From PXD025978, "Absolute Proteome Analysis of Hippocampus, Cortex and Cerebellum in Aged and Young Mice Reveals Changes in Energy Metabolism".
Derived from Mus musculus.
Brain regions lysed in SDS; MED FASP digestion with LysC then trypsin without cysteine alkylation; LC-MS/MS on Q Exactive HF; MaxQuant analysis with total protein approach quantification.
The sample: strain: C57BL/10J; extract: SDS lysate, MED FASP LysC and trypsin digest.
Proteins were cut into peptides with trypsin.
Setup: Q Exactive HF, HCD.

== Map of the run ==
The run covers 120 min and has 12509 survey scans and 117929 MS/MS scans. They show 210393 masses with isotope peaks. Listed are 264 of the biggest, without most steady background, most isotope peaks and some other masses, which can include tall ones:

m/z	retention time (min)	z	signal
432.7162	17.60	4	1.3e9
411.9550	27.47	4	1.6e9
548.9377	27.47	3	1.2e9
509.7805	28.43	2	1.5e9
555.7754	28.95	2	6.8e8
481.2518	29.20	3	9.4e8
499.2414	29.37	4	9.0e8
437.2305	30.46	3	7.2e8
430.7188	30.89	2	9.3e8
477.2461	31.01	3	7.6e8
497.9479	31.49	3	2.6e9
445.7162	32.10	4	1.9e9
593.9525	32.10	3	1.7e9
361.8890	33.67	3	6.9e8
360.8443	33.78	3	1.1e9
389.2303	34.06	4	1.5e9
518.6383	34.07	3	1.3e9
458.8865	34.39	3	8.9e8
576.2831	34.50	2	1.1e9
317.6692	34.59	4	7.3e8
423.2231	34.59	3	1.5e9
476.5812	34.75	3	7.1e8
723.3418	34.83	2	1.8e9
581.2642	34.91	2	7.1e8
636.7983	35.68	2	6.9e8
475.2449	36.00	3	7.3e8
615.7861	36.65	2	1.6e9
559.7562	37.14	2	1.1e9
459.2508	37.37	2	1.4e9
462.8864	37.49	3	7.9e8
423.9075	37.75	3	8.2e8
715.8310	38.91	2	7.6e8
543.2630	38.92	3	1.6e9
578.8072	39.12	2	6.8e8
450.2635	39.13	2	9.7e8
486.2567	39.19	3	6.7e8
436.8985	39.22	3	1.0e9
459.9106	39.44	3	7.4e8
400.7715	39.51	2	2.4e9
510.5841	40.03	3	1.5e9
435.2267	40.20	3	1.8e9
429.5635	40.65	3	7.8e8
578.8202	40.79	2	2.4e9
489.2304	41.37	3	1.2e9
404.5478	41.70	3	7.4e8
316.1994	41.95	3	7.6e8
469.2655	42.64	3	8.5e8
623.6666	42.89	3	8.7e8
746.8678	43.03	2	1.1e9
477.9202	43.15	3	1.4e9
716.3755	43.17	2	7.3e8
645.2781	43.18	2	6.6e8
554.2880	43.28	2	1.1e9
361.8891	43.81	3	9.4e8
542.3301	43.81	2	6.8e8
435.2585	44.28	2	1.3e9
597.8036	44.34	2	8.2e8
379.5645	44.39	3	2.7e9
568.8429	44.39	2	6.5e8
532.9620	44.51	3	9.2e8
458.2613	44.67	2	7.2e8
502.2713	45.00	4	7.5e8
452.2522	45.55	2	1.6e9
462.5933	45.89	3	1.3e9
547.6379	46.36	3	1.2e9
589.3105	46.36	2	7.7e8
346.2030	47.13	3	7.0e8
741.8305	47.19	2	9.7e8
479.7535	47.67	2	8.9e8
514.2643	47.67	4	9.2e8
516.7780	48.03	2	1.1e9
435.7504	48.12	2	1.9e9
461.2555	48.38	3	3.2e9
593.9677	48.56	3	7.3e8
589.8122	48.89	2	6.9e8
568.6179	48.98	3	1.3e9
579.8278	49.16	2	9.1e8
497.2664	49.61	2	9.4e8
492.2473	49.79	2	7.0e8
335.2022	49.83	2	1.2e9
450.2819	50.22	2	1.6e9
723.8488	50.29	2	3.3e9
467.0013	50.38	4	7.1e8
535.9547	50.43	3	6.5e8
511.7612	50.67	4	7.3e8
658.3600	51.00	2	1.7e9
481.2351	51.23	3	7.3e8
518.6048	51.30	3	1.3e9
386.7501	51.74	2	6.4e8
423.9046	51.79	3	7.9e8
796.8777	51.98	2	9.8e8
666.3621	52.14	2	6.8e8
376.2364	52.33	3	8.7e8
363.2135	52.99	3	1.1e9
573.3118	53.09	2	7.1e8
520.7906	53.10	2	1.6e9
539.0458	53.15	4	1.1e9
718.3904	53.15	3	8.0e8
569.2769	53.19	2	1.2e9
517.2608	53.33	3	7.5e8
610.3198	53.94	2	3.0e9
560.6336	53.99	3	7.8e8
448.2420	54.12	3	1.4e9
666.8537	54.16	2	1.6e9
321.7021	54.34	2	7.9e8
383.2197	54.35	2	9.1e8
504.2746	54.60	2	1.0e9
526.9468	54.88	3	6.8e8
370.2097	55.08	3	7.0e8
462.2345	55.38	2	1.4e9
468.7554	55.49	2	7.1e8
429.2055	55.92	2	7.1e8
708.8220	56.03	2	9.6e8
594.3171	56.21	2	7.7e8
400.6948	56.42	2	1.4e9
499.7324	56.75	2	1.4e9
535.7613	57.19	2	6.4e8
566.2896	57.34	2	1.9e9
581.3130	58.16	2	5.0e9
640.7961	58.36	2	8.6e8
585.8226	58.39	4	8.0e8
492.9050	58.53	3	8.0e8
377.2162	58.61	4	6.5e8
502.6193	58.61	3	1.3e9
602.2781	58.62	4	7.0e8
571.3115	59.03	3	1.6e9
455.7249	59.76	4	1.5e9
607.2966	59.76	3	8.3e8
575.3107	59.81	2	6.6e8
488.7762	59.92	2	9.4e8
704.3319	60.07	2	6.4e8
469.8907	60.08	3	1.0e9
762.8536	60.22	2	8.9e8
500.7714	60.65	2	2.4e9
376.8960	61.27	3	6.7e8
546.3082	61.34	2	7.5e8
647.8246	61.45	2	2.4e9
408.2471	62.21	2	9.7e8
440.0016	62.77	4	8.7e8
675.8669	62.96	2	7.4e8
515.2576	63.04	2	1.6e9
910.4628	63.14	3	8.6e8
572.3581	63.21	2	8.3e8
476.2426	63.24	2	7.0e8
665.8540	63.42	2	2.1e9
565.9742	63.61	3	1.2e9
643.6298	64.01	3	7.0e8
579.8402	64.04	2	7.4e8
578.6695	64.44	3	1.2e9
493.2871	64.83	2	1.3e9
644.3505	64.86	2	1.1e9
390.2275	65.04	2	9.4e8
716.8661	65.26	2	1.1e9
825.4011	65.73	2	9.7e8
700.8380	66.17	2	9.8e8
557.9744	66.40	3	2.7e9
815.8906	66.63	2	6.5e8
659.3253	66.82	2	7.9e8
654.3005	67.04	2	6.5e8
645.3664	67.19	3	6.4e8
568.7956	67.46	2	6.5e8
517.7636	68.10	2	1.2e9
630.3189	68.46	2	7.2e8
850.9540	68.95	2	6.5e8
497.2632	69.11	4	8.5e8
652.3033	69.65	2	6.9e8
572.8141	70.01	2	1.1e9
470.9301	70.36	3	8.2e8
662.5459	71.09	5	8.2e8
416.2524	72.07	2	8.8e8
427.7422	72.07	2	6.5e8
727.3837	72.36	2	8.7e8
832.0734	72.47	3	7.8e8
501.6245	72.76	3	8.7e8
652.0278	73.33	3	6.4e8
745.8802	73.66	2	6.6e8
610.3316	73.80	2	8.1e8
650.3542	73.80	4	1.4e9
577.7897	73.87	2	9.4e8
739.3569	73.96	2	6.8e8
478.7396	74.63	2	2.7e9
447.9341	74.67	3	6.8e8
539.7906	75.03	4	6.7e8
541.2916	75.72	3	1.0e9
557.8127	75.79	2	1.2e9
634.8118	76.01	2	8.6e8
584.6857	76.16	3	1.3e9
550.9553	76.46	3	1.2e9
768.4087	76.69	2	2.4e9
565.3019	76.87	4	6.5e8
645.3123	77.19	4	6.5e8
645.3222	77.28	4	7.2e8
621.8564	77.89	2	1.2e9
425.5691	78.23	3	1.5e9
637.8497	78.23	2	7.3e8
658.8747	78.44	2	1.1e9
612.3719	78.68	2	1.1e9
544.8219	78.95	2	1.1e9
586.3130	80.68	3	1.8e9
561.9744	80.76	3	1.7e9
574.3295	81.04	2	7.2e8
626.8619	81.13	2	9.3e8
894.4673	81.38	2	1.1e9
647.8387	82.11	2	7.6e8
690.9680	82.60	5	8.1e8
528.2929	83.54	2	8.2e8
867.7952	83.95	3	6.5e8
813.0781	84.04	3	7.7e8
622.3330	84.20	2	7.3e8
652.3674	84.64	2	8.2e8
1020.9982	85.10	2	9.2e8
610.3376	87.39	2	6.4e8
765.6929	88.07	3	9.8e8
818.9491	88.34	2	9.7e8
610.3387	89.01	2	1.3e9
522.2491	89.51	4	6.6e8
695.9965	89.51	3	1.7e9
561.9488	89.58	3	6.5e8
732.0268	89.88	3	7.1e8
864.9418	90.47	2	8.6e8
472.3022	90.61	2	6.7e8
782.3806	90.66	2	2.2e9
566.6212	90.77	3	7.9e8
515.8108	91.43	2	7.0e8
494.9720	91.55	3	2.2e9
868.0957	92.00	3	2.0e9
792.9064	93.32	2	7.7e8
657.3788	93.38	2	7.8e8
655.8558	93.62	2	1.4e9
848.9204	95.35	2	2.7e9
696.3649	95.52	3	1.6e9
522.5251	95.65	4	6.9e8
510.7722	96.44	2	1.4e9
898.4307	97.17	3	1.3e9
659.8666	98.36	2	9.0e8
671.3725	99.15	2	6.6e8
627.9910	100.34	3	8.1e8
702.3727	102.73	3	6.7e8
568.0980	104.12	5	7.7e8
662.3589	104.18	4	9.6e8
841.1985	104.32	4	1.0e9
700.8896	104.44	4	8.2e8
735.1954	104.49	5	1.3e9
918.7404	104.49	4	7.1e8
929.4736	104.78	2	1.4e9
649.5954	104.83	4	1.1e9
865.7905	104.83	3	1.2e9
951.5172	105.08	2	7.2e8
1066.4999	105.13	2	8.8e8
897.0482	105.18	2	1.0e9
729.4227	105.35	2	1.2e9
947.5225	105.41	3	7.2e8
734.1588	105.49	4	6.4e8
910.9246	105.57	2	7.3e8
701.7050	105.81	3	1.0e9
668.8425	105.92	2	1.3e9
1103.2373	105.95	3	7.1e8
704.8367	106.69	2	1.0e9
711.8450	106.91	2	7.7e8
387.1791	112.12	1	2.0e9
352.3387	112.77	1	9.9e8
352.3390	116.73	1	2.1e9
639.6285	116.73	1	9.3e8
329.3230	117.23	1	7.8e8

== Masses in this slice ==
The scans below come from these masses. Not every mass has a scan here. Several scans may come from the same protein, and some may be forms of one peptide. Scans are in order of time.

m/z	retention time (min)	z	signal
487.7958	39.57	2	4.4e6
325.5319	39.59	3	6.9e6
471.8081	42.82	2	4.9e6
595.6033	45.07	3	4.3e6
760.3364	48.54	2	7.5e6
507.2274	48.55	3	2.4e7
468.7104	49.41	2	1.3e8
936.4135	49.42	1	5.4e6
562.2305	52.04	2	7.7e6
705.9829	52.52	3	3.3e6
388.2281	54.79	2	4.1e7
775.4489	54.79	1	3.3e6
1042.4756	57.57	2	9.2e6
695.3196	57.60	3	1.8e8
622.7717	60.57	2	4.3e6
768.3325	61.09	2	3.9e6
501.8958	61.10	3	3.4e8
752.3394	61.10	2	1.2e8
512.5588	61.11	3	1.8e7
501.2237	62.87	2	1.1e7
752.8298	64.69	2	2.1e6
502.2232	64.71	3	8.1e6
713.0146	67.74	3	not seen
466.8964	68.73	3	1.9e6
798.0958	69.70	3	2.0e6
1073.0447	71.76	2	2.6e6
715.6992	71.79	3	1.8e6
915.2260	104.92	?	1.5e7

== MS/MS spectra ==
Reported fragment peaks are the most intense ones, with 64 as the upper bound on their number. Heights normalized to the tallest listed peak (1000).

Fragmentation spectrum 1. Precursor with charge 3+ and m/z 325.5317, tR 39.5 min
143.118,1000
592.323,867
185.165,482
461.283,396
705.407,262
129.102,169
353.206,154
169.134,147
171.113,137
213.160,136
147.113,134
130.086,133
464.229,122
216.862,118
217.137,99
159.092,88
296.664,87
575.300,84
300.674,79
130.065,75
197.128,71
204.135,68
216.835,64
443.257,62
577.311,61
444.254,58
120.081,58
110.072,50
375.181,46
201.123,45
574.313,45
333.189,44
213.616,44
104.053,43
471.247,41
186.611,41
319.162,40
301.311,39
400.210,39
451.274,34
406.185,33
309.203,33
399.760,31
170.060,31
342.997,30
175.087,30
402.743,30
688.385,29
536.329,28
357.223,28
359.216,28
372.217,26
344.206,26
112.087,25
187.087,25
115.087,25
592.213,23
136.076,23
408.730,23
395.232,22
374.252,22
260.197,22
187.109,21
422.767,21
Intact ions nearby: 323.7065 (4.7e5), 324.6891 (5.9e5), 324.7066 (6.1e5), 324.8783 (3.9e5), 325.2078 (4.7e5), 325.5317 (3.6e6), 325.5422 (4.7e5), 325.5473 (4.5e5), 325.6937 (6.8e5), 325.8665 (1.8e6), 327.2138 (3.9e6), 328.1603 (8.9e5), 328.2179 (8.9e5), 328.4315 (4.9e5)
Peptide matches: {"GLVLMSRAK": "99%"}
Protein: Calnexin (Canx, P35564)
Peaks accounted for:
| m/z | ion |
|---|---|
| 147.11 | y1 +K |
| 374.25 | y3 +RA |
| 461.28 | y4 +S |
| 592.32 | y5 +M |
| 296.66 | y5++ |
| 705.41 | y6 +L |
| 353.21 | y6++ |
| 402.74 | y7++ +V |
| 171.11 | b2 +GL |
| 129.10 | y1-H2O |
| 130.09 | y1-NH3 |
| 201.12 | y2-NH3 |
| 357.22 | y3-NH3 |
| 444.25 | y4-NH3 |
| 574.31 | y5-H2O |
| 575.30 | y5-NH3 |
| 688.39 | y6-NH3 |
| 344.21 | y6-H2O++ |
| 143.12 | a2 |
| 185.17 | internal LV-CO |
| 213.16 | internal LV |
| 375.18 | internal MSR |
| 104.05 | imm M |
| 112.09 | imm R-NH3 |

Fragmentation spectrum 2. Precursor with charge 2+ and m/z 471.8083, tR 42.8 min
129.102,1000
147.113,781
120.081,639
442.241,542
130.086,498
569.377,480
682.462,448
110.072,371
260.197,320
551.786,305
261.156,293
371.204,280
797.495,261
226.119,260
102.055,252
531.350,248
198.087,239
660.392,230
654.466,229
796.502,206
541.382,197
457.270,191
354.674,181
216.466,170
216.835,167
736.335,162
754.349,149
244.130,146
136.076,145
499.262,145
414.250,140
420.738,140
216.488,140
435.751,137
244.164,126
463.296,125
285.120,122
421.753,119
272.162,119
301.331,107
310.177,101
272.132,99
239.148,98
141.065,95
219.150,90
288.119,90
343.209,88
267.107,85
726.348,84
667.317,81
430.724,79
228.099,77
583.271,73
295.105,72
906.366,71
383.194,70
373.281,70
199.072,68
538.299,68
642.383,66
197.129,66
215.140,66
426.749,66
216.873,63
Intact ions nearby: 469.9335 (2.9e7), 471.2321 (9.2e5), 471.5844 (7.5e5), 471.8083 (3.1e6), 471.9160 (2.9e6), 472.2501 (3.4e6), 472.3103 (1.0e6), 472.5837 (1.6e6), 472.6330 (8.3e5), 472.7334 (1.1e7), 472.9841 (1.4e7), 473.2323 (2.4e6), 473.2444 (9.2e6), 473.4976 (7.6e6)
Peptide matches: {"RLISVLNK": "90%"}
Protein: HBS1-like protein (Hbs1l, Q69ZS7)
Peaks accounted for:
| m/z | ion |
|---|---|
| 147.11 | y1 +K |
| 261.16 | y2 +N |
| 569.38 | b5 |
| 682.46 | b6 +L |
| 796.50 | b7 +N |
| 129.10 | y1-H2O |
| 130.09 | y1-NH3 |
| 244.13 | y2-NH3 |
| 272.16 | y5-NH3++ |
| 541.38 | a5 |
| 654.47 | a6 |
| 463.30 | precursor-NH3++ |

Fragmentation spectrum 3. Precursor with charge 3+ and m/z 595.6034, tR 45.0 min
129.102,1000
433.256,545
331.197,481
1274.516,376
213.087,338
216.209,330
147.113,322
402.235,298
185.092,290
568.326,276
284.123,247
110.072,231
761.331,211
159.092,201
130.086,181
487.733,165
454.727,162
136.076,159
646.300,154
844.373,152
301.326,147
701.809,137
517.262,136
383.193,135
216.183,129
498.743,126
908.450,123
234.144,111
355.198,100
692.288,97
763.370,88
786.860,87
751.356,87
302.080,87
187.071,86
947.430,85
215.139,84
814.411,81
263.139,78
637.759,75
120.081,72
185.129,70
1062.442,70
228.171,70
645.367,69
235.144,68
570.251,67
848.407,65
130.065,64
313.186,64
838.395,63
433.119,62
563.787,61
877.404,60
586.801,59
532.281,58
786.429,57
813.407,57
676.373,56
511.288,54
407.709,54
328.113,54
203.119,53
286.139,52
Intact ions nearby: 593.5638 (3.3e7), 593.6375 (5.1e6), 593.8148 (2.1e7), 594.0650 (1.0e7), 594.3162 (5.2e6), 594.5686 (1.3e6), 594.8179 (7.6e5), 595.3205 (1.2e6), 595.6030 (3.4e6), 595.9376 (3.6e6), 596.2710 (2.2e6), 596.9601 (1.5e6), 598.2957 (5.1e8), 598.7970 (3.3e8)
Peptide matches: {"PDAVKPDDWDEDAPSK": "99%"}
Protein: Calnexin (Canx, P35564)
Peaks accounted for:
| m/z | ion |
|---|---|
| 147.11 | y1 +K |
| 234.14 | y2 +S |
| 331.20 | y3 +P |
| 402.24 | y4 +A |
| 517.26 | y5 +D |
| 646.30 | y6 +E |
| 761.33 | y7 +D |
| 1062.44 | y9 +DW |
| 1274.52 | y11 +PD |
| 637.76 | y11++ |
| 701.81 | y12++ +K |
| 786.86 | y14++ +AV |
| 844.37 | y15++ +D |
| 213.09 | b2 +PD |
| 284.12 | b3 +A |
| 383.19 | b4 +V |
| 511.29 | b5 +K |
| 838.40 | b8 +PDD |
| 570.25 | b10++ +WD |
| 692.29 | b12++ +ED |
| 129.10 | y1-H2O |
| 130.09 | y1-NH3 |
| 313.19 | y3-H2O |
| 185.09 | a2 |
| 355.20 | a4 |
| 187.07 | internal DA |
| 228.17 | internal VK |
| 286.14 | internal DAV |
| 328.11 | internal PDD |
| 159.09 | imm W |

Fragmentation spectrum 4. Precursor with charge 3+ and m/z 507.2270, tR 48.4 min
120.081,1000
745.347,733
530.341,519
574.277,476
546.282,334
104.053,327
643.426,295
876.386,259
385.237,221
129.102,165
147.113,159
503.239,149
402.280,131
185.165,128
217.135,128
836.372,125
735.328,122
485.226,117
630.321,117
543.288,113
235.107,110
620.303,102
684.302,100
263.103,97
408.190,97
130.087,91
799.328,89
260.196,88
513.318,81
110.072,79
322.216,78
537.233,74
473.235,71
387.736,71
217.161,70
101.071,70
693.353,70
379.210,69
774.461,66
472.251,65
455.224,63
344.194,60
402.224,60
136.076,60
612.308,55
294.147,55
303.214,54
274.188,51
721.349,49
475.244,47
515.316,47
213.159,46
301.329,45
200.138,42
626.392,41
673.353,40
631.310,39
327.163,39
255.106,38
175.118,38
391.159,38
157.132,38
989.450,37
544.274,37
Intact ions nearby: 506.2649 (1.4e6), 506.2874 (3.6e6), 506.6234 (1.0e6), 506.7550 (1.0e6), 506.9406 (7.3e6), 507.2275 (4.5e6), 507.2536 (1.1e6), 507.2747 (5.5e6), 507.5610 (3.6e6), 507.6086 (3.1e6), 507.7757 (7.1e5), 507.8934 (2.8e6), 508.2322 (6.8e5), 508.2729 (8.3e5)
Peptide matches: {"RMAGSAFDFENM(ox)K": "99%"}
Protein: Rab GDP dissociation inhibitor alpha (Gdi1, P50396)
Peaks accounted for:
| m/z | ion |
|---|---|
| 147.11 | y1 +K |
| 294.15 | y2 +M(ox) |
| 408.19 | y3 +N |
| 537.23 | y4 +E |
| 684.30 | y5 +F |
| 799.33 | y6 +D |
| 503.24 | b5 |
| 574.28 | b6 +A |
| 721.35 | b7 +F |
| 836.37 | b8 +D |
| 129.10 | y1-H2O |
| 130.09 | y1-NH3 |
| 344.19 | y3-CH4SO |
| 473.24 | y4-CH4SO |
| 620.30 | y5-CH4SO |
| 735.33 | y6-CH4SO |
| 485.23 | b5-H2O |
| 475.24 | a5 |
| 546.28 | a6 |
| 693.35 | a7 |
| 391.16 | internal FEN |
| 104.05 | imm M |
| 120.08 | imm F |

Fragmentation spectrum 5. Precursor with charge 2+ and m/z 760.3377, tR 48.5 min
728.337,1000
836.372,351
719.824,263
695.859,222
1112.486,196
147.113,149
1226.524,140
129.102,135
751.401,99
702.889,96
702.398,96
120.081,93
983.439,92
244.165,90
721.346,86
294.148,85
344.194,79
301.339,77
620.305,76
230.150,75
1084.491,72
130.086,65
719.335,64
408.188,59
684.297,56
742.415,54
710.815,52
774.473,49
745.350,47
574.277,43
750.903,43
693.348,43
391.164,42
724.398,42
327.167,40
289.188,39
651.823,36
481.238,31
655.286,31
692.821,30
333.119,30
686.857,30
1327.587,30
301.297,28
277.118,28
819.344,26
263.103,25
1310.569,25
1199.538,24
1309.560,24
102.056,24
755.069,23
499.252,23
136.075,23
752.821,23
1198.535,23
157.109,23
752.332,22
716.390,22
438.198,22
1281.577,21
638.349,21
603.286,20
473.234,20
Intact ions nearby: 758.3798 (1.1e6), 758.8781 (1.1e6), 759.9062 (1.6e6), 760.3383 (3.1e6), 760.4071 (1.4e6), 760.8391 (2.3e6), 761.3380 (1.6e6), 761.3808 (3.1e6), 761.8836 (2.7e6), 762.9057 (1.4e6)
Same neutral mass as scan 4, at another charge and at about the same time. Recurring here: that scan's b6, b7, b8, y1, y2, y3 and y5.
Peptide matches: {"RMAGSAFDFENM(ox)K": "99%"}
Protein: Rab GDP dissociation inhibitor alpha (Gdi1, P50396)
Peaks accounted for:
| m/z | ion |
|---|---|
| 147.11 | y1 +K |
| 294.15 | y2 +M(ox) |
| 408.19 | y3 +N |
| 684.30 | y5 +FE |
| 574.28 | b6 |
| 721.35 | b7 +F |
| 836.37 | b8 +D |
| 983.44 | b9 +F |
| 1112.49 | b10 +E |
| 1226.52 | b11 +N |
| 129.10 | y1-H2O |
| 130.09 | y1-NH3 |
| 230.15 | y2-CH4SO |
| 277.12 | y2-NH3 |
| 344.19 | y3-CH4SO |
| 391.16 | y3-NH3 |
| 473.23 | y4-CH4SO |
| 620.31 | y5-CH4SO |
| 819.34 | b8-NH3 |
| 1309.56 | b12-CH4SO |
| 693.35 | a7 |
| 1084.49 | a10 |
| 1198.54 | a11 |
| 728.34 | precursor-CH4SO++ |
| 102.06 | imm E |
| 120.08 | imm F |
| 1199.54 | a11 M+1 |
| 1310.57 | b12-CH4SO M+1 |

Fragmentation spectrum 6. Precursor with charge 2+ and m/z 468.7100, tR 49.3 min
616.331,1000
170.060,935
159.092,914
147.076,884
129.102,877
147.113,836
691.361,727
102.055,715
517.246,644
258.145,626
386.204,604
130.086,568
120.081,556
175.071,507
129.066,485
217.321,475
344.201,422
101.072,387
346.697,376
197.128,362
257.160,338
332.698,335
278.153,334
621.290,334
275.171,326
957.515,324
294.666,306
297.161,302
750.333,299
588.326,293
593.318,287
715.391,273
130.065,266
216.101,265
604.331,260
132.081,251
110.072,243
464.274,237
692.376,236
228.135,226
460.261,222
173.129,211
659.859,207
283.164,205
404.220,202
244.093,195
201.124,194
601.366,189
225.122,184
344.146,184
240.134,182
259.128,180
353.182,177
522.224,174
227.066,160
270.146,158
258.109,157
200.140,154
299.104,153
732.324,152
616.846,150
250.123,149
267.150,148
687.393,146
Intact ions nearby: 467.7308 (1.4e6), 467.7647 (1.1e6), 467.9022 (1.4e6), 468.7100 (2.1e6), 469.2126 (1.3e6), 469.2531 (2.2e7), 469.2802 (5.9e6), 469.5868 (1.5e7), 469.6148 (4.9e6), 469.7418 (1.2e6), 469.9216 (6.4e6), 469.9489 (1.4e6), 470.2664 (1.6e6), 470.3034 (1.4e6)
Peptide matches: {"WEVDEMK": "99%"}
Protein: Calnexin (Canx, P35564)
Peaks accounted for:
| m/z | ion |
|---|---|
| 147.11 | y1 +K |
| 278.15 | y2 +M |
| 522.22 | y4 +DE |
| 621.29 | y5 +V |
| 750.33 | y6 +E |
| 129.10 | y1-H2O |
| 130.09 | y1-NH3 |
| 732.32 | y6-H2O |
| 102.06 | imm E |
| 159.09 | imm W |

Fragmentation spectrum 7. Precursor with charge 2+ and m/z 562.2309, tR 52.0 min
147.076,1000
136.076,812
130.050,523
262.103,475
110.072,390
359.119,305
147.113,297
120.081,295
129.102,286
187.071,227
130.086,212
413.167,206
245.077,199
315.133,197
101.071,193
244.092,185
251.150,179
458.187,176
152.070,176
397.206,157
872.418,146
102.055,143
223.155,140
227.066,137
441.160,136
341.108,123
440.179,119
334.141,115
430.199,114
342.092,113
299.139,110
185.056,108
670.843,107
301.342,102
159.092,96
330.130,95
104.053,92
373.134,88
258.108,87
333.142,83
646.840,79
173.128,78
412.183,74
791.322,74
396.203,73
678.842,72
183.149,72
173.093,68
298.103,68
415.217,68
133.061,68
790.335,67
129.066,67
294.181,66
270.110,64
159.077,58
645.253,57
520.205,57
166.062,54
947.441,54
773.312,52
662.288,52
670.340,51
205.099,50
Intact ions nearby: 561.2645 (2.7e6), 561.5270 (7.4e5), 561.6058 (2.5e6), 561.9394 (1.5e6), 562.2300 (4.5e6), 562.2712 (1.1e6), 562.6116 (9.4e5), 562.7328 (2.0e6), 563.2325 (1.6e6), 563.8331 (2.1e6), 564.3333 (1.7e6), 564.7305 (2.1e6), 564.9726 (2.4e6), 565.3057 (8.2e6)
Peptide matches: {"QN(deam)DVFGEADQ": "99%"}
Protein: Rab GDP dissociation inhibitor alpha (Gdi1, P50396)
Peaks accounted for:
| m/z | ion |
|---|---|
| 147.08 | y1 +Q |
| 262.10 | y2 +D |
| 333.14 | y3 +A |
| 244.09 | b2 +QN(deam) |
| 359.12 | b3 +D |
| 458.19 | b4 +V |
| 791.32 | b7 +FGE |
| 129.07 | y1-H2O |
| 130.05 | y1-NH3 |
| 245.08 | y2-NH3 |
| 315.13 | y3-H2O |
| 227.07 | b2-NH3 |
| 341.11 | b3-H2O |
| 342.09 | b3-NH3 |
| 440.18 | b4-H2O |
| 441.16 | b4-NH3 |
| 645.25 | b6-NH3 |
| 773.31 | b7-H2O |
| 101.07 | a1 |
| 159.08 | internal GE-CO |
| 187.07 | internal GE |
| 258.11 | internal GEA |
| 330.13 | internal N(deam)DV |
| 334.14 | internal FGE |
| 373.13 | internal GEAD |
| 102.06 | imm E |
| 120.08 | imm F |

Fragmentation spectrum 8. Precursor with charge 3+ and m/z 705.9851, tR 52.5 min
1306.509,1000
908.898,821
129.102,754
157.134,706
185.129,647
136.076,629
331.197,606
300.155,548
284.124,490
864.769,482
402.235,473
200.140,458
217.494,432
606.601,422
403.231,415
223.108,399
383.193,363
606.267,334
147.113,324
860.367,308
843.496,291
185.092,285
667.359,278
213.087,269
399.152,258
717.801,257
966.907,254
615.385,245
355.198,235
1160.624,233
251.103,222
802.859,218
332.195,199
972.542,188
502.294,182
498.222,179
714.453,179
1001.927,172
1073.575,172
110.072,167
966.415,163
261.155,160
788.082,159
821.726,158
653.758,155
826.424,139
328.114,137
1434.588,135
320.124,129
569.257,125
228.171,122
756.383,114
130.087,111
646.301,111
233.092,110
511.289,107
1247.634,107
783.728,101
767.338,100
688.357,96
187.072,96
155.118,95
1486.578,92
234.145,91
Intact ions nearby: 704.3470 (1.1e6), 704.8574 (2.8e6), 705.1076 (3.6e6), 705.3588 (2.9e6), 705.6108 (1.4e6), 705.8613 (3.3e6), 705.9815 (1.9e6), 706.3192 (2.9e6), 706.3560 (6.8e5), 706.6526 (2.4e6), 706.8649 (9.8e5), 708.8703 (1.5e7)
Relative to scan 3, the neutral mass is about 331.15 Da heavier. Recurring here: scan 3's y1, y2, y3, y4 and y6.
Peptide matches: {"IADPDAVKPDDW(diox)DEDAPSK": "85%", "something unlisted": "15%"}
Protein: Calnexin (Canx, P35564)
Peaks accounted for:
| m/z | ion |
|---|---|
| 147.11 | y1 +K |
| 234.15 | y2 +S |
| 331.20 | y3 +P |
| 402.24 | y4 +A |
| 646.30 | y6 +ED |
| 1306.51 | y11 |
| 653.76 | y11++ |
| 717.80 | y12++ +K |
| 767.34 | y13++ +V |
| 802.86 | y14++ +A |
| 860.37 | y15++ +D |
| 908.90 | y16++ +P |
| 606.27 | y16+++ |
| 966.42 | y17++ +D |
| 1001.93 | y18++ +A |
| 185.13 | b2 +IA |
| 300.16 | b3 +D |
| 129.10 | y1-H2O |
| 130.09 | y1-NH3 |
| 157.13 | a2 |
| 284.12 | internal ADP |
| 328.11 | internal DPD |
| 383.19 | internal PDAV |
| 399.15 | internal ADPD |
| 511.29 | internal PDAVK |
| 606.60 | y16+++ M+1 |

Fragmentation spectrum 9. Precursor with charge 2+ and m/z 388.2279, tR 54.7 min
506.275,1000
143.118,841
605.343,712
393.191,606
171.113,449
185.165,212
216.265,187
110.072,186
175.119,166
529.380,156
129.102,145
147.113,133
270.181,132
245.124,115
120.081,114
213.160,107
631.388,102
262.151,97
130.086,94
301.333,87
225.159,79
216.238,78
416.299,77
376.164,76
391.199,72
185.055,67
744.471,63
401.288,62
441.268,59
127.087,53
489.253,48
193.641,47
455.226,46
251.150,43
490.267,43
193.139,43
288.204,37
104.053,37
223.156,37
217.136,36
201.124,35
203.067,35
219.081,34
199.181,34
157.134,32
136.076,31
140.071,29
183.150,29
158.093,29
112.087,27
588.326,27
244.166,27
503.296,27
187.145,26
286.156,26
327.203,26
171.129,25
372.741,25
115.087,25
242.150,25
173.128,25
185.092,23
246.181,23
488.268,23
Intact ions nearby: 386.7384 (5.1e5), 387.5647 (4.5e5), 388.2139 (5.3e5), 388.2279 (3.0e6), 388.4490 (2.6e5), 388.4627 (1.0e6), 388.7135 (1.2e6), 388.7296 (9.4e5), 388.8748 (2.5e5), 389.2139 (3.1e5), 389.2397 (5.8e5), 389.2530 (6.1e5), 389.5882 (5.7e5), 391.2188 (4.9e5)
Against scan 1, this peptide measures about 199.13 Da lighter. The peaks in common include that scan's b2. Shifted by that mass: scan 1's y3 to 175.12 (y1 here), y4 to 262.15 (y2 here), y5 to 393.19 (y3 here), y6 to 506.28 (y4 here).
Peptide matches: {"GLVLMSR": "98%"}
Protein: Calnexin (Canx, P35564)
Peaks accounted for:
| m/z | ion |
|---|---|
| 175.12 | y1 +R |
| 262.15 | y2 +S |
| 393.19 | y3 +M |
| 506.28 | y4 +L |
| 605.34 | y5 +V |
| 171.11 | b2 +GL |
| 270.18 | b3 +V |
| 158.09 | y1-NH3 |
| 245.12 | y2-NH3 |
| 376.16 | y3-NH3 |
| 488.27 | y4-H2O |
| 489.25 | y4-NH3 |
| 143.12 | a2 |
| 185.17 | internal LV-CO |
| 213.16 | internal LV |
| 219.08 | internal MS |
| 104.05 | imm M |
| 112.09 | imm R-NH3 |

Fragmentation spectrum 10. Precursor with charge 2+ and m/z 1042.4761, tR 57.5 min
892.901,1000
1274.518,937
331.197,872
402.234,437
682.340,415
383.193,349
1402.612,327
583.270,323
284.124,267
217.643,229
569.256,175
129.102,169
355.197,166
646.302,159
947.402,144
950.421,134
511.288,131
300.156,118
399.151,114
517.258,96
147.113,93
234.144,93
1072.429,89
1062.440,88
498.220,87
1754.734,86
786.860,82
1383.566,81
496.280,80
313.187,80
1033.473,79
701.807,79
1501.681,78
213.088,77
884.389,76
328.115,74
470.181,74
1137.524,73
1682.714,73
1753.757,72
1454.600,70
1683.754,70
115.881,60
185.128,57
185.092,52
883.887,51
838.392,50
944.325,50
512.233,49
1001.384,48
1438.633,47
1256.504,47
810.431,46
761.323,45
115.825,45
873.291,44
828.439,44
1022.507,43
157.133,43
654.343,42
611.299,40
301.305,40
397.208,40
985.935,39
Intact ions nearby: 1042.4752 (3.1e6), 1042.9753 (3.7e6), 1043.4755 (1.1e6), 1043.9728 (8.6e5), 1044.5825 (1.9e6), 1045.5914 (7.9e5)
Compared with scan 8, this peptide measures about 32.00 Da lighter. Shared peaks include scan 8's b2, b3, y1, y2, y3, y4 and y6. Moved by the same mass, divided by the ion's charge: scan 8's y11 to 1274.52, y12++ to 701.81, y14++ to 786.86, y16++ to 892.90, y17++ to 950.42.
Peptide matches: {"IADPDAVKPDDWDEDAPSK": "99%"}
Protein: Calnexin (Canx, P35564)
Peaks accounted for:
| m/z | ion |
|---|---|
| 147.11 | y1 +K |
| 234.14 | y2 +S |
| 331.20 | y3 +P |
| 402.23 | y4 +A |
| 517.26 | y5 +D |
| 646.30 | y6 +E |
| 761.32 | y7 +D |
| 947.40 | y8 +W |
| 1062.44 | y9 +D |
| 1274.52 | y11 +PD |
| 1402.61 | y12 +K |
| 701.81 | y12++ |
| 1501.68 | y13 +V |
| 786.86 | y14++ +A |
| 892.90 | y16++ +PD |
| 950.42 | y17++ +D |
| 985.94 | y18++ +A |
| 185.13 | b2 +IA |
| 300.16 | b3 +D |
| 397.21 | b4 +P |
| 512.23 | b5 +D |
| 583.27 | b6 +A |
| 682.34 | b7 +V |
| 810.43 | b8 +K |
| 1022.51 | b10 +PD |
| 1438.63 | b13 +DWD |
| 1682.71 | b15 +ED |
| 1753.76 | b16 +A |
| 129.10 | y1-H2O |
| 313.19 | y3-H2O |
| 1256.50 | y11-H2O |
| 883.89 | y16-H2O++ |
| 884.39 | y16-NH3++ |
| 157.13 | a2 |
| 654.34 | a7 |
| 1033.47 | precursor-H2O++ |
| 185.09 | internal PS |
| 213.09 | internal DP |
| 284.12 | internal ADP |
| 328.12 | internal DPD |
| 383.19 | internal PDAV |
| 399.15 | internal ADPD |
| 511.29 | internal PDAVK |

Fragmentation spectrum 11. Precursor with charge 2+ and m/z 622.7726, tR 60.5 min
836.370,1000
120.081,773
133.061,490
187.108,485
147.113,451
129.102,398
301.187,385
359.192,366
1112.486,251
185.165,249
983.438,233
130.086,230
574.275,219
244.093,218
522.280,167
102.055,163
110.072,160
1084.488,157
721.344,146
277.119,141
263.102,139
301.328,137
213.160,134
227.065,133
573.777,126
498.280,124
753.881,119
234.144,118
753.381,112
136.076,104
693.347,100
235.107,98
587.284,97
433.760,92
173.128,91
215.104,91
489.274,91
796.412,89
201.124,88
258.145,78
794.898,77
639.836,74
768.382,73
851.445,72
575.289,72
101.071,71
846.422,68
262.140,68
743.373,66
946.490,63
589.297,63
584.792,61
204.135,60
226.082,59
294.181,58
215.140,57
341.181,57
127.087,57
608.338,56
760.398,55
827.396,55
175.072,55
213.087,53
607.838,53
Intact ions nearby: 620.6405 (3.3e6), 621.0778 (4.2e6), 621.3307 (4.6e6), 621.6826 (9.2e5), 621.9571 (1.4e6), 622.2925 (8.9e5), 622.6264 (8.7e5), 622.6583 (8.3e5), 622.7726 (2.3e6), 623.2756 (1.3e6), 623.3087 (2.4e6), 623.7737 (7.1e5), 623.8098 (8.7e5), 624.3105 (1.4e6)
Compared with scan 4, the neutral mass is about 275.13 Da lighter. The peaks in common include scan 4's b6, b7 and b8. Moved by the same mass: scan 4's y3 to 133.06 (y1 here).
Peptide matches: {"RMAGSAFDFEN": "99%"}
Protein: Rab GDP dissociation inhibitor alpha (Gdi1, P50396)
Peaks accounted for:
| m/z | ion |
|---|---|
| 133.06 | y1 +N |
| 574.28 | b6 |
| 721.34 | b7 +F |
| 836.37 | b8 +D |
| 983.44 | b9 +F |
| 1112.49 | b10 +E |
| 244.09 | y2-H2O |
| 693.35 | a7 |
| 1084.49 | a10 |
| 102.06 | imm E |
| 120.08 | imm F |

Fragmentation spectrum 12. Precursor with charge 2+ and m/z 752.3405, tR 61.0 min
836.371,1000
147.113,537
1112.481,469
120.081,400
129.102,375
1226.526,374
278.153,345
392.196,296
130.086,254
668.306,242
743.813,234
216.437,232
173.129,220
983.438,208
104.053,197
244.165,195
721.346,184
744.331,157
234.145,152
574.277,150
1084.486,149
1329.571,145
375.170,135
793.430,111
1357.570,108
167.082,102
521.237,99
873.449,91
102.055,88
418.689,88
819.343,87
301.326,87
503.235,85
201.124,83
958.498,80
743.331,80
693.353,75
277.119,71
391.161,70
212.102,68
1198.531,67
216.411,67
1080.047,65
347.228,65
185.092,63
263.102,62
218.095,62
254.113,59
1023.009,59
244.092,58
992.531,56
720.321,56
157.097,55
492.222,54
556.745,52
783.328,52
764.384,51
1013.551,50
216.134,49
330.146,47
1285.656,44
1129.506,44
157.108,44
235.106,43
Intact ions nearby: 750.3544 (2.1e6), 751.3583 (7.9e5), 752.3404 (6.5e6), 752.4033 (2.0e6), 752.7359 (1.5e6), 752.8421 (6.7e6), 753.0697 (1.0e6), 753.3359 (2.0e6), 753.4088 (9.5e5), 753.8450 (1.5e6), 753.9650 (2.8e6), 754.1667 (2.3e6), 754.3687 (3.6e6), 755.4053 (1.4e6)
Against scan 4, the neutral mass is about 15.99 Da lighter. The peaks in common include that scan's b5, b6, b7, b8 and y1. Moved by the same mass: that scan's y2 to 278.15, y3 to 392.20, y4 to 521.24, y5 to 668.31, y6 to 783.33.
Peptide matches: {"RMAGSAFDFENMK": "99%"}
Protein: Rab GDP dissociation inhibitor alpha (Gdi1, P50396)
Peaks accounted for:
| m/z | ion |
|---|---|
| 147.11 | y1 +K |
| 278.15 | y2 +M |
| 392.20 | y3 +N |
| 521.24 | y4 +E |
| 668.31 | y5 +F |
| 783.33 | y6 +D |
| 503.24 | b5 |
| 574.28 | b6 +A |
| 721.35 | b7 +F |
| 836.37 | b8 +D |
| 418.69 | b8++ |
| 983.44 | b9 +F |
| 492.22 | b9++ |
| 1112.48 | b10 +E |
| 556.75 | b10++ |
| 1226.53 | b11 +N |
| 1357.57 | b12 +M |
| 129.10 | y1-H2O |
| 130.09 | y1-NH3 |
| 375.17 | y3-NH3 |
| 819.34 | b8-NH3 |
| 693.35 | a7 |
| 1084.49 | a10 |
| 1198.53 | a11 |
| 1329.57 | a12 |
| 743.33 | precursor-H2O++ |
| 235.11 | internal FD-CO |
| 244.09 | internal EN |
| 263.10 | internal FD |
| 277.12 | internal FE |
| 391.16 | internal FEN |
| 102.06 | imm E |
| 104.05 | imm M |
| 120.08 | imm F |

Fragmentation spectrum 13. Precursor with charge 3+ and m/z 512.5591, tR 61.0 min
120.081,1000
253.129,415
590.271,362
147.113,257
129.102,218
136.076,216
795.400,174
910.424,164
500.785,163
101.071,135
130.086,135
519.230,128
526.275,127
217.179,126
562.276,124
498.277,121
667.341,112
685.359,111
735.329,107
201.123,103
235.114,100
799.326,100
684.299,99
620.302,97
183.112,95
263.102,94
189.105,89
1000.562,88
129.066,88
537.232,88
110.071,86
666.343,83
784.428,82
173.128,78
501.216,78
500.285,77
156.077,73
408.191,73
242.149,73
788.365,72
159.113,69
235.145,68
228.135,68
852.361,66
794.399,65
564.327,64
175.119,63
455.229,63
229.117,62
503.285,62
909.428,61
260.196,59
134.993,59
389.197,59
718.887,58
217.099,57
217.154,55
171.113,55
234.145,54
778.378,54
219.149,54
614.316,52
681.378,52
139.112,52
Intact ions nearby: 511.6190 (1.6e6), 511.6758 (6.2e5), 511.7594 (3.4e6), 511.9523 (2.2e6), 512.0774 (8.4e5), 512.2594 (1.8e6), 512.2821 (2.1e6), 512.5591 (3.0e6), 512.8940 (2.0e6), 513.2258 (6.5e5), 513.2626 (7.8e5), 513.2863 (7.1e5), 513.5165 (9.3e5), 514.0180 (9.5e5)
Compared with scan 5, the neutral mass is about 15.99 Da heavier. The peaks in common include that scan's y1, y3 and y5. Shifted by that mass: that scan's b6 to 590.27, b8 to 852.36.
Peptide matches: {"RM(ox)AGSAFDFENM(ox)K": "99%"}
Protein: Rab GDP dissociation inhibitor alpha (Gdi1, P50396)
Peaks accounted for:
| m/z | ion |
|---|---|
| 147.11 | y1 +K |
| 408.19 | y3 +NM(ox) |
| 537.23 | y4 +E |
| 684.30 | y5 +F |
| 799.33 | y6 +D |
| 519.23 | b5 |
| 590.27 | b6 +A |
| 852.36 | b8 +FD |
| 129.10 | y1-H2O |
| 130.09 | y1-NH3 |
| 620.30 | y5-CH4SO |
| 735.33 | y6-CH4SO |
| 501.22 | b5-H2O |
| 526.28 | b6-CH4SO |
| 788.37 | b8-CH4SO |
| 562.28 | a6 |
| 120.08 | imm F |

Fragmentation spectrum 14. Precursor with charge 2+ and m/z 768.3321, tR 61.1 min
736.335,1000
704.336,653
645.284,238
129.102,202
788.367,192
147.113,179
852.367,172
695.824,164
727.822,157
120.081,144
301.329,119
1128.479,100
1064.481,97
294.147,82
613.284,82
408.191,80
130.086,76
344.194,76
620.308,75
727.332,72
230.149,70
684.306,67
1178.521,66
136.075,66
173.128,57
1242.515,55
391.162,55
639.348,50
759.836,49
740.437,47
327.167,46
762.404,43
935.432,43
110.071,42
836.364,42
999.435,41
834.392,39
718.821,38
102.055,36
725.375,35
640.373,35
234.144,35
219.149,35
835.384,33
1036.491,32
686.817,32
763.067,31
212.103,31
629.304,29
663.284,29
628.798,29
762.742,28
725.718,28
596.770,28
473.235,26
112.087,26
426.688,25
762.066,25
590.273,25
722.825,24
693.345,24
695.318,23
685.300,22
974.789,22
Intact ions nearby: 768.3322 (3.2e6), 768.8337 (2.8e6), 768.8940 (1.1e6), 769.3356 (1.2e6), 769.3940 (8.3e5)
The same neutral mass as scan 13, in a different charge state and at about the same time. The peaks in common include scan 13's b6, b8, y1, y3 and y5.
Peptide matches: {"RM(ox)AGSAFDFENM(ox)K": "99%"}
Protein: Rab GDP dissociation inhibitor alpha (Gdi1, P50396)
Peaks accounted for:
| m/z | ion |
|---|---|
| 147.11 | y1 +K |
| 294.15 | y2 +M(ox) |
| 408.19 | y3 +N |
| 684.31 | y5 +FE |
| 590.27 | b6 |
| 852.37 | b8 +FD |
| 426.69 | b8++ |
| 999.44 | b9 +F |
| 1128.48 | b10 +E |
| 1242.52 | b11 +N |
| 129.10 | y1-H2O |
| 130.09 | y1-NH3 |
| 230.15 | y2-CH4SO |
| 344.19 | y3-CH4SO |
| 391.16 | y3-NH3 |
| 473.24 | y4-CH4SO |
| 620.31 | y5-CH4SO |
| 788.37 | b8-CH4SO |
| 935.43 | b9-CH4SO |
| 1064.48 | b10-CH4SO |
| 1178.52 | b11-CH4SO |
| 736.34 | precursor-CH4SO++ |
| 102.06 | imm E |
| 112.09 | imm R-NH3 |
| 120.08 | imm F |

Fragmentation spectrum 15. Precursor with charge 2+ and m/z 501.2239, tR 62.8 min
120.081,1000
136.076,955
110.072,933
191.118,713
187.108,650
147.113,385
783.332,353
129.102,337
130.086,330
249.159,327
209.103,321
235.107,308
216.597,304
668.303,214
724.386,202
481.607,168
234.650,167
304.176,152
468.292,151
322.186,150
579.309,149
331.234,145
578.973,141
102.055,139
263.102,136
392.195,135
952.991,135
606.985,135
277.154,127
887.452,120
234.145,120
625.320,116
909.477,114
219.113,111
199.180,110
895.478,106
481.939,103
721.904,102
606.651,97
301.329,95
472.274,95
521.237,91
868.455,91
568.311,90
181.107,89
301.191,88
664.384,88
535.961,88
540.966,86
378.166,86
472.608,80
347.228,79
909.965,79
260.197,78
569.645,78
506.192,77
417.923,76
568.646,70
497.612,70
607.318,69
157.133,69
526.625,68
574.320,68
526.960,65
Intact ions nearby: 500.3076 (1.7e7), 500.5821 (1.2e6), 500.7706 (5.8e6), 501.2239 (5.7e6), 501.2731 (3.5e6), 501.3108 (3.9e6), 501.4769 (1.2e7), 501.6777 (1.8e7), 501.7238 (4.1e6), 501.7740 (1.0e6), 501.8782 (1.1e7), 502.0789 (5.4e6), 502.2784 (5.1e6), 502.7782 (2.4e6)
Against scan 12, this peptide measures about 502.23 Da lighter. Shared peaks include that scan's y1, y3, y4, y5 and y6. Moved by the same mass: that scan's b7 to 219.11 (b2 here).
Peptide matches: {"AFDFENMK": "99%"}
Protein: Rab GDP dissociation inhibitor alpha (Gdi1, P50396)
Peaks accounted for:
| m/z | ion |
|---|---|
| 147.11 | y1 +K |
| 392.20 | y3 +NM |
| 521.24 | y4 +E |
| 668.30 | y5 +F |
| 783.33 | y6 +D |
| 219.11 | b2 +AF |
| 129.10 | y1-H2O |
| 130.09 | y1-NH3 |
| 191.12 | a2 |
| 102.06 | imm E |
| 120.08 | imm F |

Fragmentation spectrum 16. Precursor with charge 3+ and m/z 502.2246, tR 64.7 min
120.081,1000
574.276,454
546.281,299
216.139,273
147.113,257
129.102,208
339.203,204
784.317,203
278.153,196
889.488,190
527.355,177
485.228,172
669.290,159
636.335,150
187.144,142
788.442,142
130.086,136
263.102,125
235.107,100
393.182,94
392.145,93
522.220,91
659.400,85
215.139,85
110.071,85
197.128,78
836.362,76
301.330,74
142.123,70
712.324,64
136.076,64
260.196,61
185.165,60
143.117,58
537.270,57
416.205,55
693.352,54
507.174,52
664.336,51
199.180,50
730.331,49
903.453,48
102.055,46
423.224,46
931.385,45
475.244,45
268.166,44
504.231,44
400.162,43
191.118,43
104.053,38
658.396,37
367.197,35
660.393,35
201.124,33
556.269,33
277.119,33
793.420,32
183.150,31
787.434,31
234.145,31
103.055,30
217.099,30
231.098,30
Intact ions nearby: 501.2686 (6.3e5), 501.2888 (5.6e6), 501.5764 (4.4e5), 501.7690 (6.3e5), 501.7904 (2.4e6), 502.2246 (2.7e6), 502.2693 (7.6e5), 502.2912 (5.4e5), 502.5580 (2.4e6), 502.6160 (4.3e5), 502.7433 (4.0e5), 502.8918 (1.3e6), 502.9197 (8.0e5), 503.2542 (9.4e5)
Compared with scan 12, this peptide measures about 0.99 Da heavier. Shared peaks include that scan's b6, y1 and y2. Shifted by that mass: scan 12's y3 to 393.18, y4 to 522.22, y5 to 669.29, y6 to 784.32.
Peptide matches: {"RMAGSAFDFEN(deam)MK": "99%"}
Protein: Rab GDP dissociation inhibitor alpha (Gdi1, P50396)
Peaks accounted for:
| m/z | ion |
|---|---|
| 147.11 | y1 +K |
| 278.15 | y2 +M |
| 393.18 | y3 +N(deam) |
| 522.22 | y4 +E |
| 669.29 | y5 +F |
| 784.32 | y6 +D |
| 931.39 | y7 +F |
| 416.21 | b4 |
| 574.28 | b6 +SA |
| 129.10 | y1-H2O |
| 130.09 | y1-NH3 |
| 485.23 | b5-H2O |
| 556.27 | b6-H2O |
| 546.28 | a6 |
| 235.11 | internal FD-CO |
| 263.10 | internal FD |
| 277.12 | internal FE |
| 392.15 | internal DFE |
| 507.17 | internal DFEN(deam) |
| 102.06 | imm E |
| 104.05 | imm M |
| 120.08 | imm F |

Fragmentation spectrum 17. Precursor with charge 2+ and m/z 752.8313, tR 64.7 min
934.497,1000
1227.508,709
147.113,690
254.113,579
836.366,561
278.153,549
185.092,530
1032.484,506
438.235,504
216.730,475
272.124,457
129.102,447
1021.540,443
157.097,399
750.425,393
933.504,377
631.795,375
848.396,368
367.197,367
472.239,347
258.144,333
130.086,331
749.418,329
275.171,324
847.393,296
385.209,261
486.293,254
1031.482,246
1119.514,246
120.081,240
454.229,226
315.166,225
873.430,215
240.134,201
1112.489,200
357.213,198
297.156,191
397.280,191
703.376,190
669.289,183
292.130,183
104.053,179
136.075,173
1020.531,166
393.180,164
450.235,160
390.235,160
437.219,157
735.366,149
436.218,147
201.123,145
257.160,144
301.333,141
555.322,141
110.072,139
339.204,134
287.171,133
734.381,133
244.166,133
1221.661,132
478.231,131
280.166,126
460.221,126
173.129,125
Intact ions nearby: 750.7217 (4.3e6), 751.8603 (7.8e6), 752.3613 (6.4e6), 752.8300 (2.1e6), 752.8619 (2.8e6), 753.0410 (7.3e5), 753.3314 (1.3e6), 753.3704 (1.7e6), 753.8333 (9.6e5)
Same neutral mass as scan 16, at another charge and at about the same time. The peaks in common include scan 16's y1, y2, y3 and y5.
Peptide matches: {"RMAGSAFDFEN(deam)MK": "75%", "something unlisted": "25%"}
Protein: Rab GDP dissociation inhibitor alpha (Gdi1, P50396), if the peptide is right
Peaks accounted for:
| m/z | ion |
|---|---|
| 147.11 | y1 +K |
| 278.15 | y2 +M |
| 393.18 | y3 +N(deam) |
| 669.29 | y5 +FE |
| 836.37 | b8 |
| 1112.49 | b10 +FE |
| 1227.51 | b11 +N(deam) |
| 129.10 | y1-H2O |
| 130.09 | y1-NH3 |
| 104.05 | imm M |
| 120.08 | imm F |

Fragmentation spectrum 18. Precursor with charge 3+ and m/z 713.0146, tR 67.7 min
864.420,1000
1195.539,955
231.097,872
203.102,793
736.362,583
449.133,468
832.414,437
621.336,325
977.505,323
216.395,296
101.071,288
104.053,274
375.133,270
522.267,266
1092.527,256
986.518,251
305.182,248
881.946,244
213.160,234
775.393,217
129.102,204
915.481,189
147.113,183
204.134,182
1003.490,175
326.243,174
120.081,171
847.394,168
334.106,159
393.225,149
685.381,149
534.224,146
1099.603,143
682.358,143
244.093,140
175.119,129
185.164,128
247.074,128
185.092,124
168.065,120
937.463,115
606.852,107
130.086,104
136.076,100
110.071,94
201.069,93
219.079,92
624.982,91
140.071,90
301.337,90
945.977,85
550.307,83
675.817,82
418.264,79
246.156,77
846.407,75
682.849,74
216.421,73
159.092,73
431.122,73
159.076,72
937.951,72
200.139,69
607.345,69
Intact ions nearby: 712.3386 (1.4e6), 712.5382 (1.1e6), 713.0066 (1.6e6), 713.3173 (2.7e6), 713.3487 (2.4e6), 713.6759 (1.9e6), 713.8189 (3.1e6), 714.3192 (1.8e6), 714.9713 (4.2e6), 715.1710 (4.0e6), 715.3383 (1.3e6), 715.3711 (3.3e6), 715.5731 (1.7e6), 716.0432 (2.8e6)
Peptide matches: {"MDQVNWQQERFQEITGK": "90%"}
Protein: HBS1-like protein (Hbs1l, Q69ZS7)
Peaks accounted for:
| m/z | ion |
|---|---|
| 147.11 | y1 +K |
| 204.13 | y2 +G |
| 305.18 | y3 +T |
| 418.26 | y4 +I |
| 682.36 | y11++ |
| 775.39 | y12++ +W |
| 832.41 | y13++ +N |
| 881.95 | y14++ +V |
| 945.98 | y15++ +Q |
| 1003.49 | y16++ +D |
| 247.07 | b2 +MD |
| 375.13 | b3 +Q |
| 129.10 | y1-H2O |
| 130.09 | y1-NH3 |
| 937.46 | y15-NH3++ |
| 219.08 | a2 |
| 101.07 | imm Q |
| 104.05 | imm M |
| 120.08 | imm F |
| 159.09 | imm W |
Further peaks fit a co-eluting peptide: TECDIQDVEFAR (2+, m/z 713.32): y1 175.12, b2 231.10, y2 246.16, b3 334.11, y3 393.23, b4 449.13, y4 522.27, y5 621.34, y6 736.36, y7 864.42, y8 977.51, y9 1092.53, y10 1195.54

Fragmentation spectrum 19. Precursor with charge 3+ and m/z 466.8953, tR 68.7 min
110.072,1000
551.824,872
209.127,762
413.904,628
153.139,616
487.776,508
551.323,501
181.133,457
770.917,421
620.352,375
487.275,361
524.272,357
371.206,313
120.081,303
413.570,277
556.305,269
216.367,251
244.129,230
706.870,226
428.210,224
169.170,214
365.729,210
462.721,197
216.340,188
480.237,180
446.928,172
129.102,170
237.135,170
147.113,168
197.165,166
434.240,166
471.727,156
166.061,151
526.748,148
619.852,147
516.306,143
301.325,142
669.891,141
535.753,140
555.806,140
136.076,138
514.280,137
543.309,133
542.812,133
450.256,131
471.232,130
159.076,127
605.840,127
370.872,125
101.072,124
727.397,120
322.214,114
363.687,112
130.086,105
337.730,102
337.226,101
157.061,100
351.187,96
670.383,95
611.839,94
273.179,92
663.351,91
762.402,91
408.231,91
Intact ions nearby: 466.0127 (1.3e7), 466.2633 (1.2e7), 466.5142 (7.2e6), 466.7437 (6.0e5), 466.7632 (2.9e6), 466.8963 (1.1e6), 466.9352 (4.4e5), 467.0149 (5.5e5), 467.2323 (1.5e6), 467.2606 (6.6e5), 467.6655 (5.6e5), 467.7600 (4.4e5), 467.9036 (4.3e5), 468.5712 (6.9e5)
Peptide matches: unassigned

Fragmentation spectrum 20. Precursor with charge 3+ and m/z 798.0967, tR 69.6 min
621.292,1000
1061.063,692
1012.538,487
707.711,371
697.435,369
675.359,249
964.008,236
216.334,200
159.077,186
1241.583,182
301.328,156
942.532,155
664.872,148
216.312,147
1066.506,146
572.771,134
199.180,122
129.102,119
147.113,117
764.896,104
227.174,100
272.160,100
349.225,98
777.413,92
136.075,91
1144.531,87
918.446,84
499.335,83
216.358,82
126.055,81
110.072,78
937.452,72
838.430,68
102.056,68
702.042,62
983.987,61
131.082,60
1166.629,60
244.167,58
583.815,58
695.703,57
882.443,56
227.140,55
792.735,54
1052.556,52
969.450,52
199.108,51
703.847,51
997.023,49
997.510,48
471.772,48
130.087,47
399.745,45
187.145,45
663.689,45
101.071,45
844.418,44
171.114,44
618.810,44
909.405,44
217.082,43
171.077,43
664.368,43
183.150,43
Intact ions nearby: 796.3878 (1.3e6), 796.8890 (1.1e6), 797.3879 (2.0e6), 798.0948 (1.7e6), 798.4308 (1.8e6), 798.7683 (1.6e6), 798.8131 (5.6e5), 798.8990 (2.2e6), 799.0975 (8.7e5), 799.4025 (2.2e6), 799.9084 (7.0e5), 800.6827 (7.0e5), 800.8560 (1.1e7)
Peptide matches: {"SALPPPSLQTSEELGSTPTPVRK": "90%"}
Protein: HBS1-like protein (Hbs1l, Q69ZS7)
Peaks accounted for:
| m/z | ion |
|---|---|
| 147.11 | y1 +K |
| 499.34 | y4 +PVR |
| 697.44 | y6 +PT |
| 349.23 | y6++ |
| 399.75 | y7++ +T |
| 942.53 | y9 +GS |
| 471.77 | y9++ |
| 964.01 | y18++ |
| 1012.54 | y19++ +P |
| 1061.06 | y20++ +P |
| 707.71 | y20+++ |
| 159.08 | b2 +SA |
| 272.16 | b3 +L |
| 129.10 | y1-H2O |
| 130.09 | y1-NH3 |
| 1052.56 | y20-NH3++ |
| 131.08 | a2 |
| 244.17 | a3 |
| 101.07 | imm Q |
| 102.06 | imm E |

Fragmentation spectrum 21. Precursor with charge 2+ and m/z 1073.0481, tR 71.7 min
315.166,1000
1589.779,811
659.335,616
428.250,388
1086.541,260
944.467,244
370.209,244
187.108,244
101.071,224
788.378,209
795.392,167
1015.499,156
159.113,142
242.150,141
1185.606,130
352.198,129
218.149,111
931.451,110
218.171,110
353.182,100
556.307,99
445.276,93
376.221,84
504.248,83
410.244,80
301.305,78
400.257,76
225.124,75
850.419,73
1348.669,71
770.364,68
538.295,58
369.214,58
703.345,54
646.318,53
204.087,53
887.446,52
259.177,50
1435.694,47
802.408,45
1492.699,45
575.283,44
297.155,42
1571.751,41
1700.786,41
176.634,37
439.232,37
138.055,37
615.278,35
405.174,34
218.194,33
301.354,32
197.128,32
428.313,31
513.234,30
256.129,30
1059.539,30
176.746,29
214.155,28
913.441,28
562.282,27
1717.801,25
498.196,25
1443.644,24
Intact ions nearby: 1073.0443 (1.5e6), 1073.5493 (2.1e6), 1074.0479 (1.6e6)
Peptide matches: {"SVQLQPGSYVAAGVEPGESAAK": "99%"}
Protein: F-box only protein 7 (Fbxo7, Q3U7U3)
Peaks accounted for:
| m/z | ion |
|---|---|
| 218.15 | y2 +AK |
| 376.22 | y4 +SA |
| 562.28 | y6 +GE |
| 659.34 | y7 +P |
| 788.38 | y8 +E |
| 887.45 | y9 +V |
| 944.47 | y10 +G |
| 1015.50 | y11 +A |
| 1086.54 | y12 +A |
| 1185.61 | y13 +V |
| 1348.67 | y14 +Y |
| 1435.69 | y15 +S |
| 1589.78 | y17 +PG |
| 795.39 | y17++ |
| 187.11 | b2 +SV |
| 315.17 | b3 +Q |
| 428.25 | b4 +L |
| 556.31 | b5 +Q |
| 1059.54 | b10 |
| 770.36 | y8-H2O |
| 850.42 | y18-H2O++ |
| 297.16 | b3-H2O |
| 410.24 | b4-H2O |
| 538.30 | b5-H2O |
| 159.11 | a2 |
| 400.26 | a4 |
| 214.16 | internal QL-CO |
| 242.15 | internal QL |
| 370.21 | internal QLQ |
| 405.17 | internal PGSY |
| 504.25 | internal PGSYV |
| 575.28 | internal PGSYVA |
| 101.07 | imm Q |

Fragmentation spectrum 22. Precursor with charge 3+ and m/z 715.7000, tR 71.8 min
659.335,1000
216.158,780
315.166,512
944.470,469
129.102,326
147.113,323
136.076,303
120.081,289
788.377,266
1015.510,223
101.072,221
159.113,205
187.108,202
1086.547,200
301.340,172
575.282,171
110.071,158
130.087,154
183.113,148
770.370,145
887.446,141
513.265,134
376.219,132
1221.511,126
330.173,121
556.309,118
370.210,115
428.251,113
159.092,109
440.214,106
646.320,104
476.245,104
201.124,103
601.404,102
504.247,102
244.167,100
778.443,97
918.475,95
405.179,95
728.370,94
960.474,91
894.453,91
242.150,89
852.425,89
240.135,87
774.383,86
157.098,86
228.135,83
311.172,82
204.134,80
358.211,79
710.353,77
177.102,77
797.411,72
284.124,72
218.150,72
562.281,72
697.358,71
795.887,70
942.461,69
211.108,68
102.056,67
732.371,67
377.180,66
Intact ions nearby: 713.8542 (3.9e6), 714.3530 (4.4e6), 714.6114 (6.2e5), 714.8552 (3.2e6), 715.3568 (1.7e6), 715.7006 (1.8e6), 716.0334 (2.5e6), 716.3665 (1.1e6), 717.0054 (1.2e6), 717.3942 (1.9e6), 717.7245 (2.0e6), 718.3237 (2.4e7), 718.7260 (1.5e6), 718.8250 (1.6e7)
The same neutral mass as scan 21, in a different charge state and at about the same time. Shared peaks include that scan's y4, y6, y7, y8, y9, y10, y11 and y12.
Peptide matches: {"SVQLQPGSYVAAGVEPGESAAK": "99%"}
Protein: F-box only protein 7 (Fbxo7, Q3U7U3)
Peaks accounted for:
| m/z | ion |
|---|---|
| 147.11 | y1 +K |
| 218.15 | y2 +A |
| 376.22 | y4 +SA |
| 562.28 | y6 +GE |
| 659.34 | y7 +P |
| 330.17 | y7++ |
| 788.38 | y8 +E |
| 887.45 | y9 +V |
| 944.47 | y10 +G |
| 1015.51 | y11 +A |
| 1086.55 | y12 +A |
| 187.11 | b2 +SV |
| 315.17 | b3 +Q |
| 428.25 | b4 +L |
| 556.31 | b5 +Q |
| 797.41 | b8 +PGS |
| 960.47 | b9 +Y |
| 129.10 | y1-H2O |
| 130.09 | y1-NH3 |
| 201.12 | y2-NH3 |
| 358.21 | y4-H2O |
| 770.37 | y8-H2O |
| 942.46 | b9-H2O |
| 159.11 | a2 |
| 157.10 | internal GV |
| 228.14 | internal VQ |
| 242.15 | internal QL |
| 284.12 | internal EPG |
| 370.21 | internal QLQ |
| 405.18 | internal PGSY |
| 504.25 | internal PGSYV |
| 575.28 | internal PGSYVA |
| 101.07 | imm Q |
| 102.06 | imm E |
| 136.08 | imm Y |

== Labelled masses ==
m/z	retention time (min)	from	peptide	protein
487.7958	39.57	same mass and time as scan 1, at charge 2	GLVLMSRAK	Canx
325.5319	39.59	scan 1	GLVLMSRAK	Canx
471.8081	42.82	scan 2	RLISVLNK	Hbs1l
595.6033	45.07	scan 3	PDAVKPDDWDEDAPSK	Canx
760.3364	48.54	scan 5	RMAGSAFDFENM(ox)K	Gdi1
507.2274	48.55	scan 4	RMAGSAFDFENM(ox)K	Gdi1
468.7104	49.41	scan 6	WEVDEMK	Canx
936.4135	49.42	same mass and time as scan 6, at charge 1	WEVDEMK	Canx
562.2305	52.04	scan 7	QN(deam)DVFGEADQ	Gdi1
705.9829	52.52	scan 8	IADPDAVKPDDW(diox)DEDAPSK	Canx
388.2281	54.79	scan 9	GLVLMSR	Canx
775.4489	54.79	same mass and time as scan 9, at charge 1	GLVLMSR	Canx
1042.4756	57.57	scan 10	IADPDAVKPDDWDEDAPSK	Canx
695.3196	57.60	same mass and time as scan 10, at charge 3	IADPDAVKPDDWDEDAPSK	Canx
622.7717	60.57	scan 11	RMAGSAFDFEN	Gdi1
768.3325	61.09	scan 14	RM(ox)AGSAFDFENM(ox)K	Gdi1
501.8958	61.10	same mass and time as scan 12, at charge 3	RMAGSAFDFENMK	Gdi1
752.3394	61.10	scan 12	RMAGSAFDFENMK	Gdi1
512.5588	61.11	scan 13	RM(ox)AGSAFDFENM(ox)K	Gdi1
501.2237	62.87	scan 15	AFDFENMK	Gdi1
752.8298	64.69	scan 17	RMAGSAFDFEN(deam)MK (uncertain)	Gdi1, if the peptide is right
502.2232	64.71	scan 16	RMAGSAFDFEN(deam)MK	Gdi1
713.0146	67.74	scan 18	MDQVNWQQERFQEITGK	Hbs1l
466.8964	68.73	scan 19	unlabelled	-
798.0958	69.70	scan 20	SALPPPSLQTSEELGSTPTPVRK	Hbs1l
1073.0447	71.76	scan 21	SVQLQPGSYVAAGVEPGESAAK	Fbxo7
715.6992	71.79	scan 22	SVQLQPGSYVAAGVEPGESAAK	Fbxo7
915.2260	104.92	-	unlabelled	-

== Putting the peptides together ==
- Scans 1, 3, 6, 8, 9 and 10: 5 peptides of Calnexin (Canx, P35564). These scans cover residues 105-111, 120-128 and 294-312 of its 591 residues.
- Scans 2, 18 and 20: 3 peptides of HBS1-like protein (Hbs1l, Q69ZS7). These scans cover residues 213-235, 406-422 and 613-620 of its 682 residues.
- Scans 4, 5, 7, 11, 12, 13, 14, 15 and 16: 4 peptides of Rab GDP dissociation inhibitor alpha (Gdi1, P50396). These scans cover residues 423-435 and 438-447 of its 447 residues. Scan 17 may belong here too.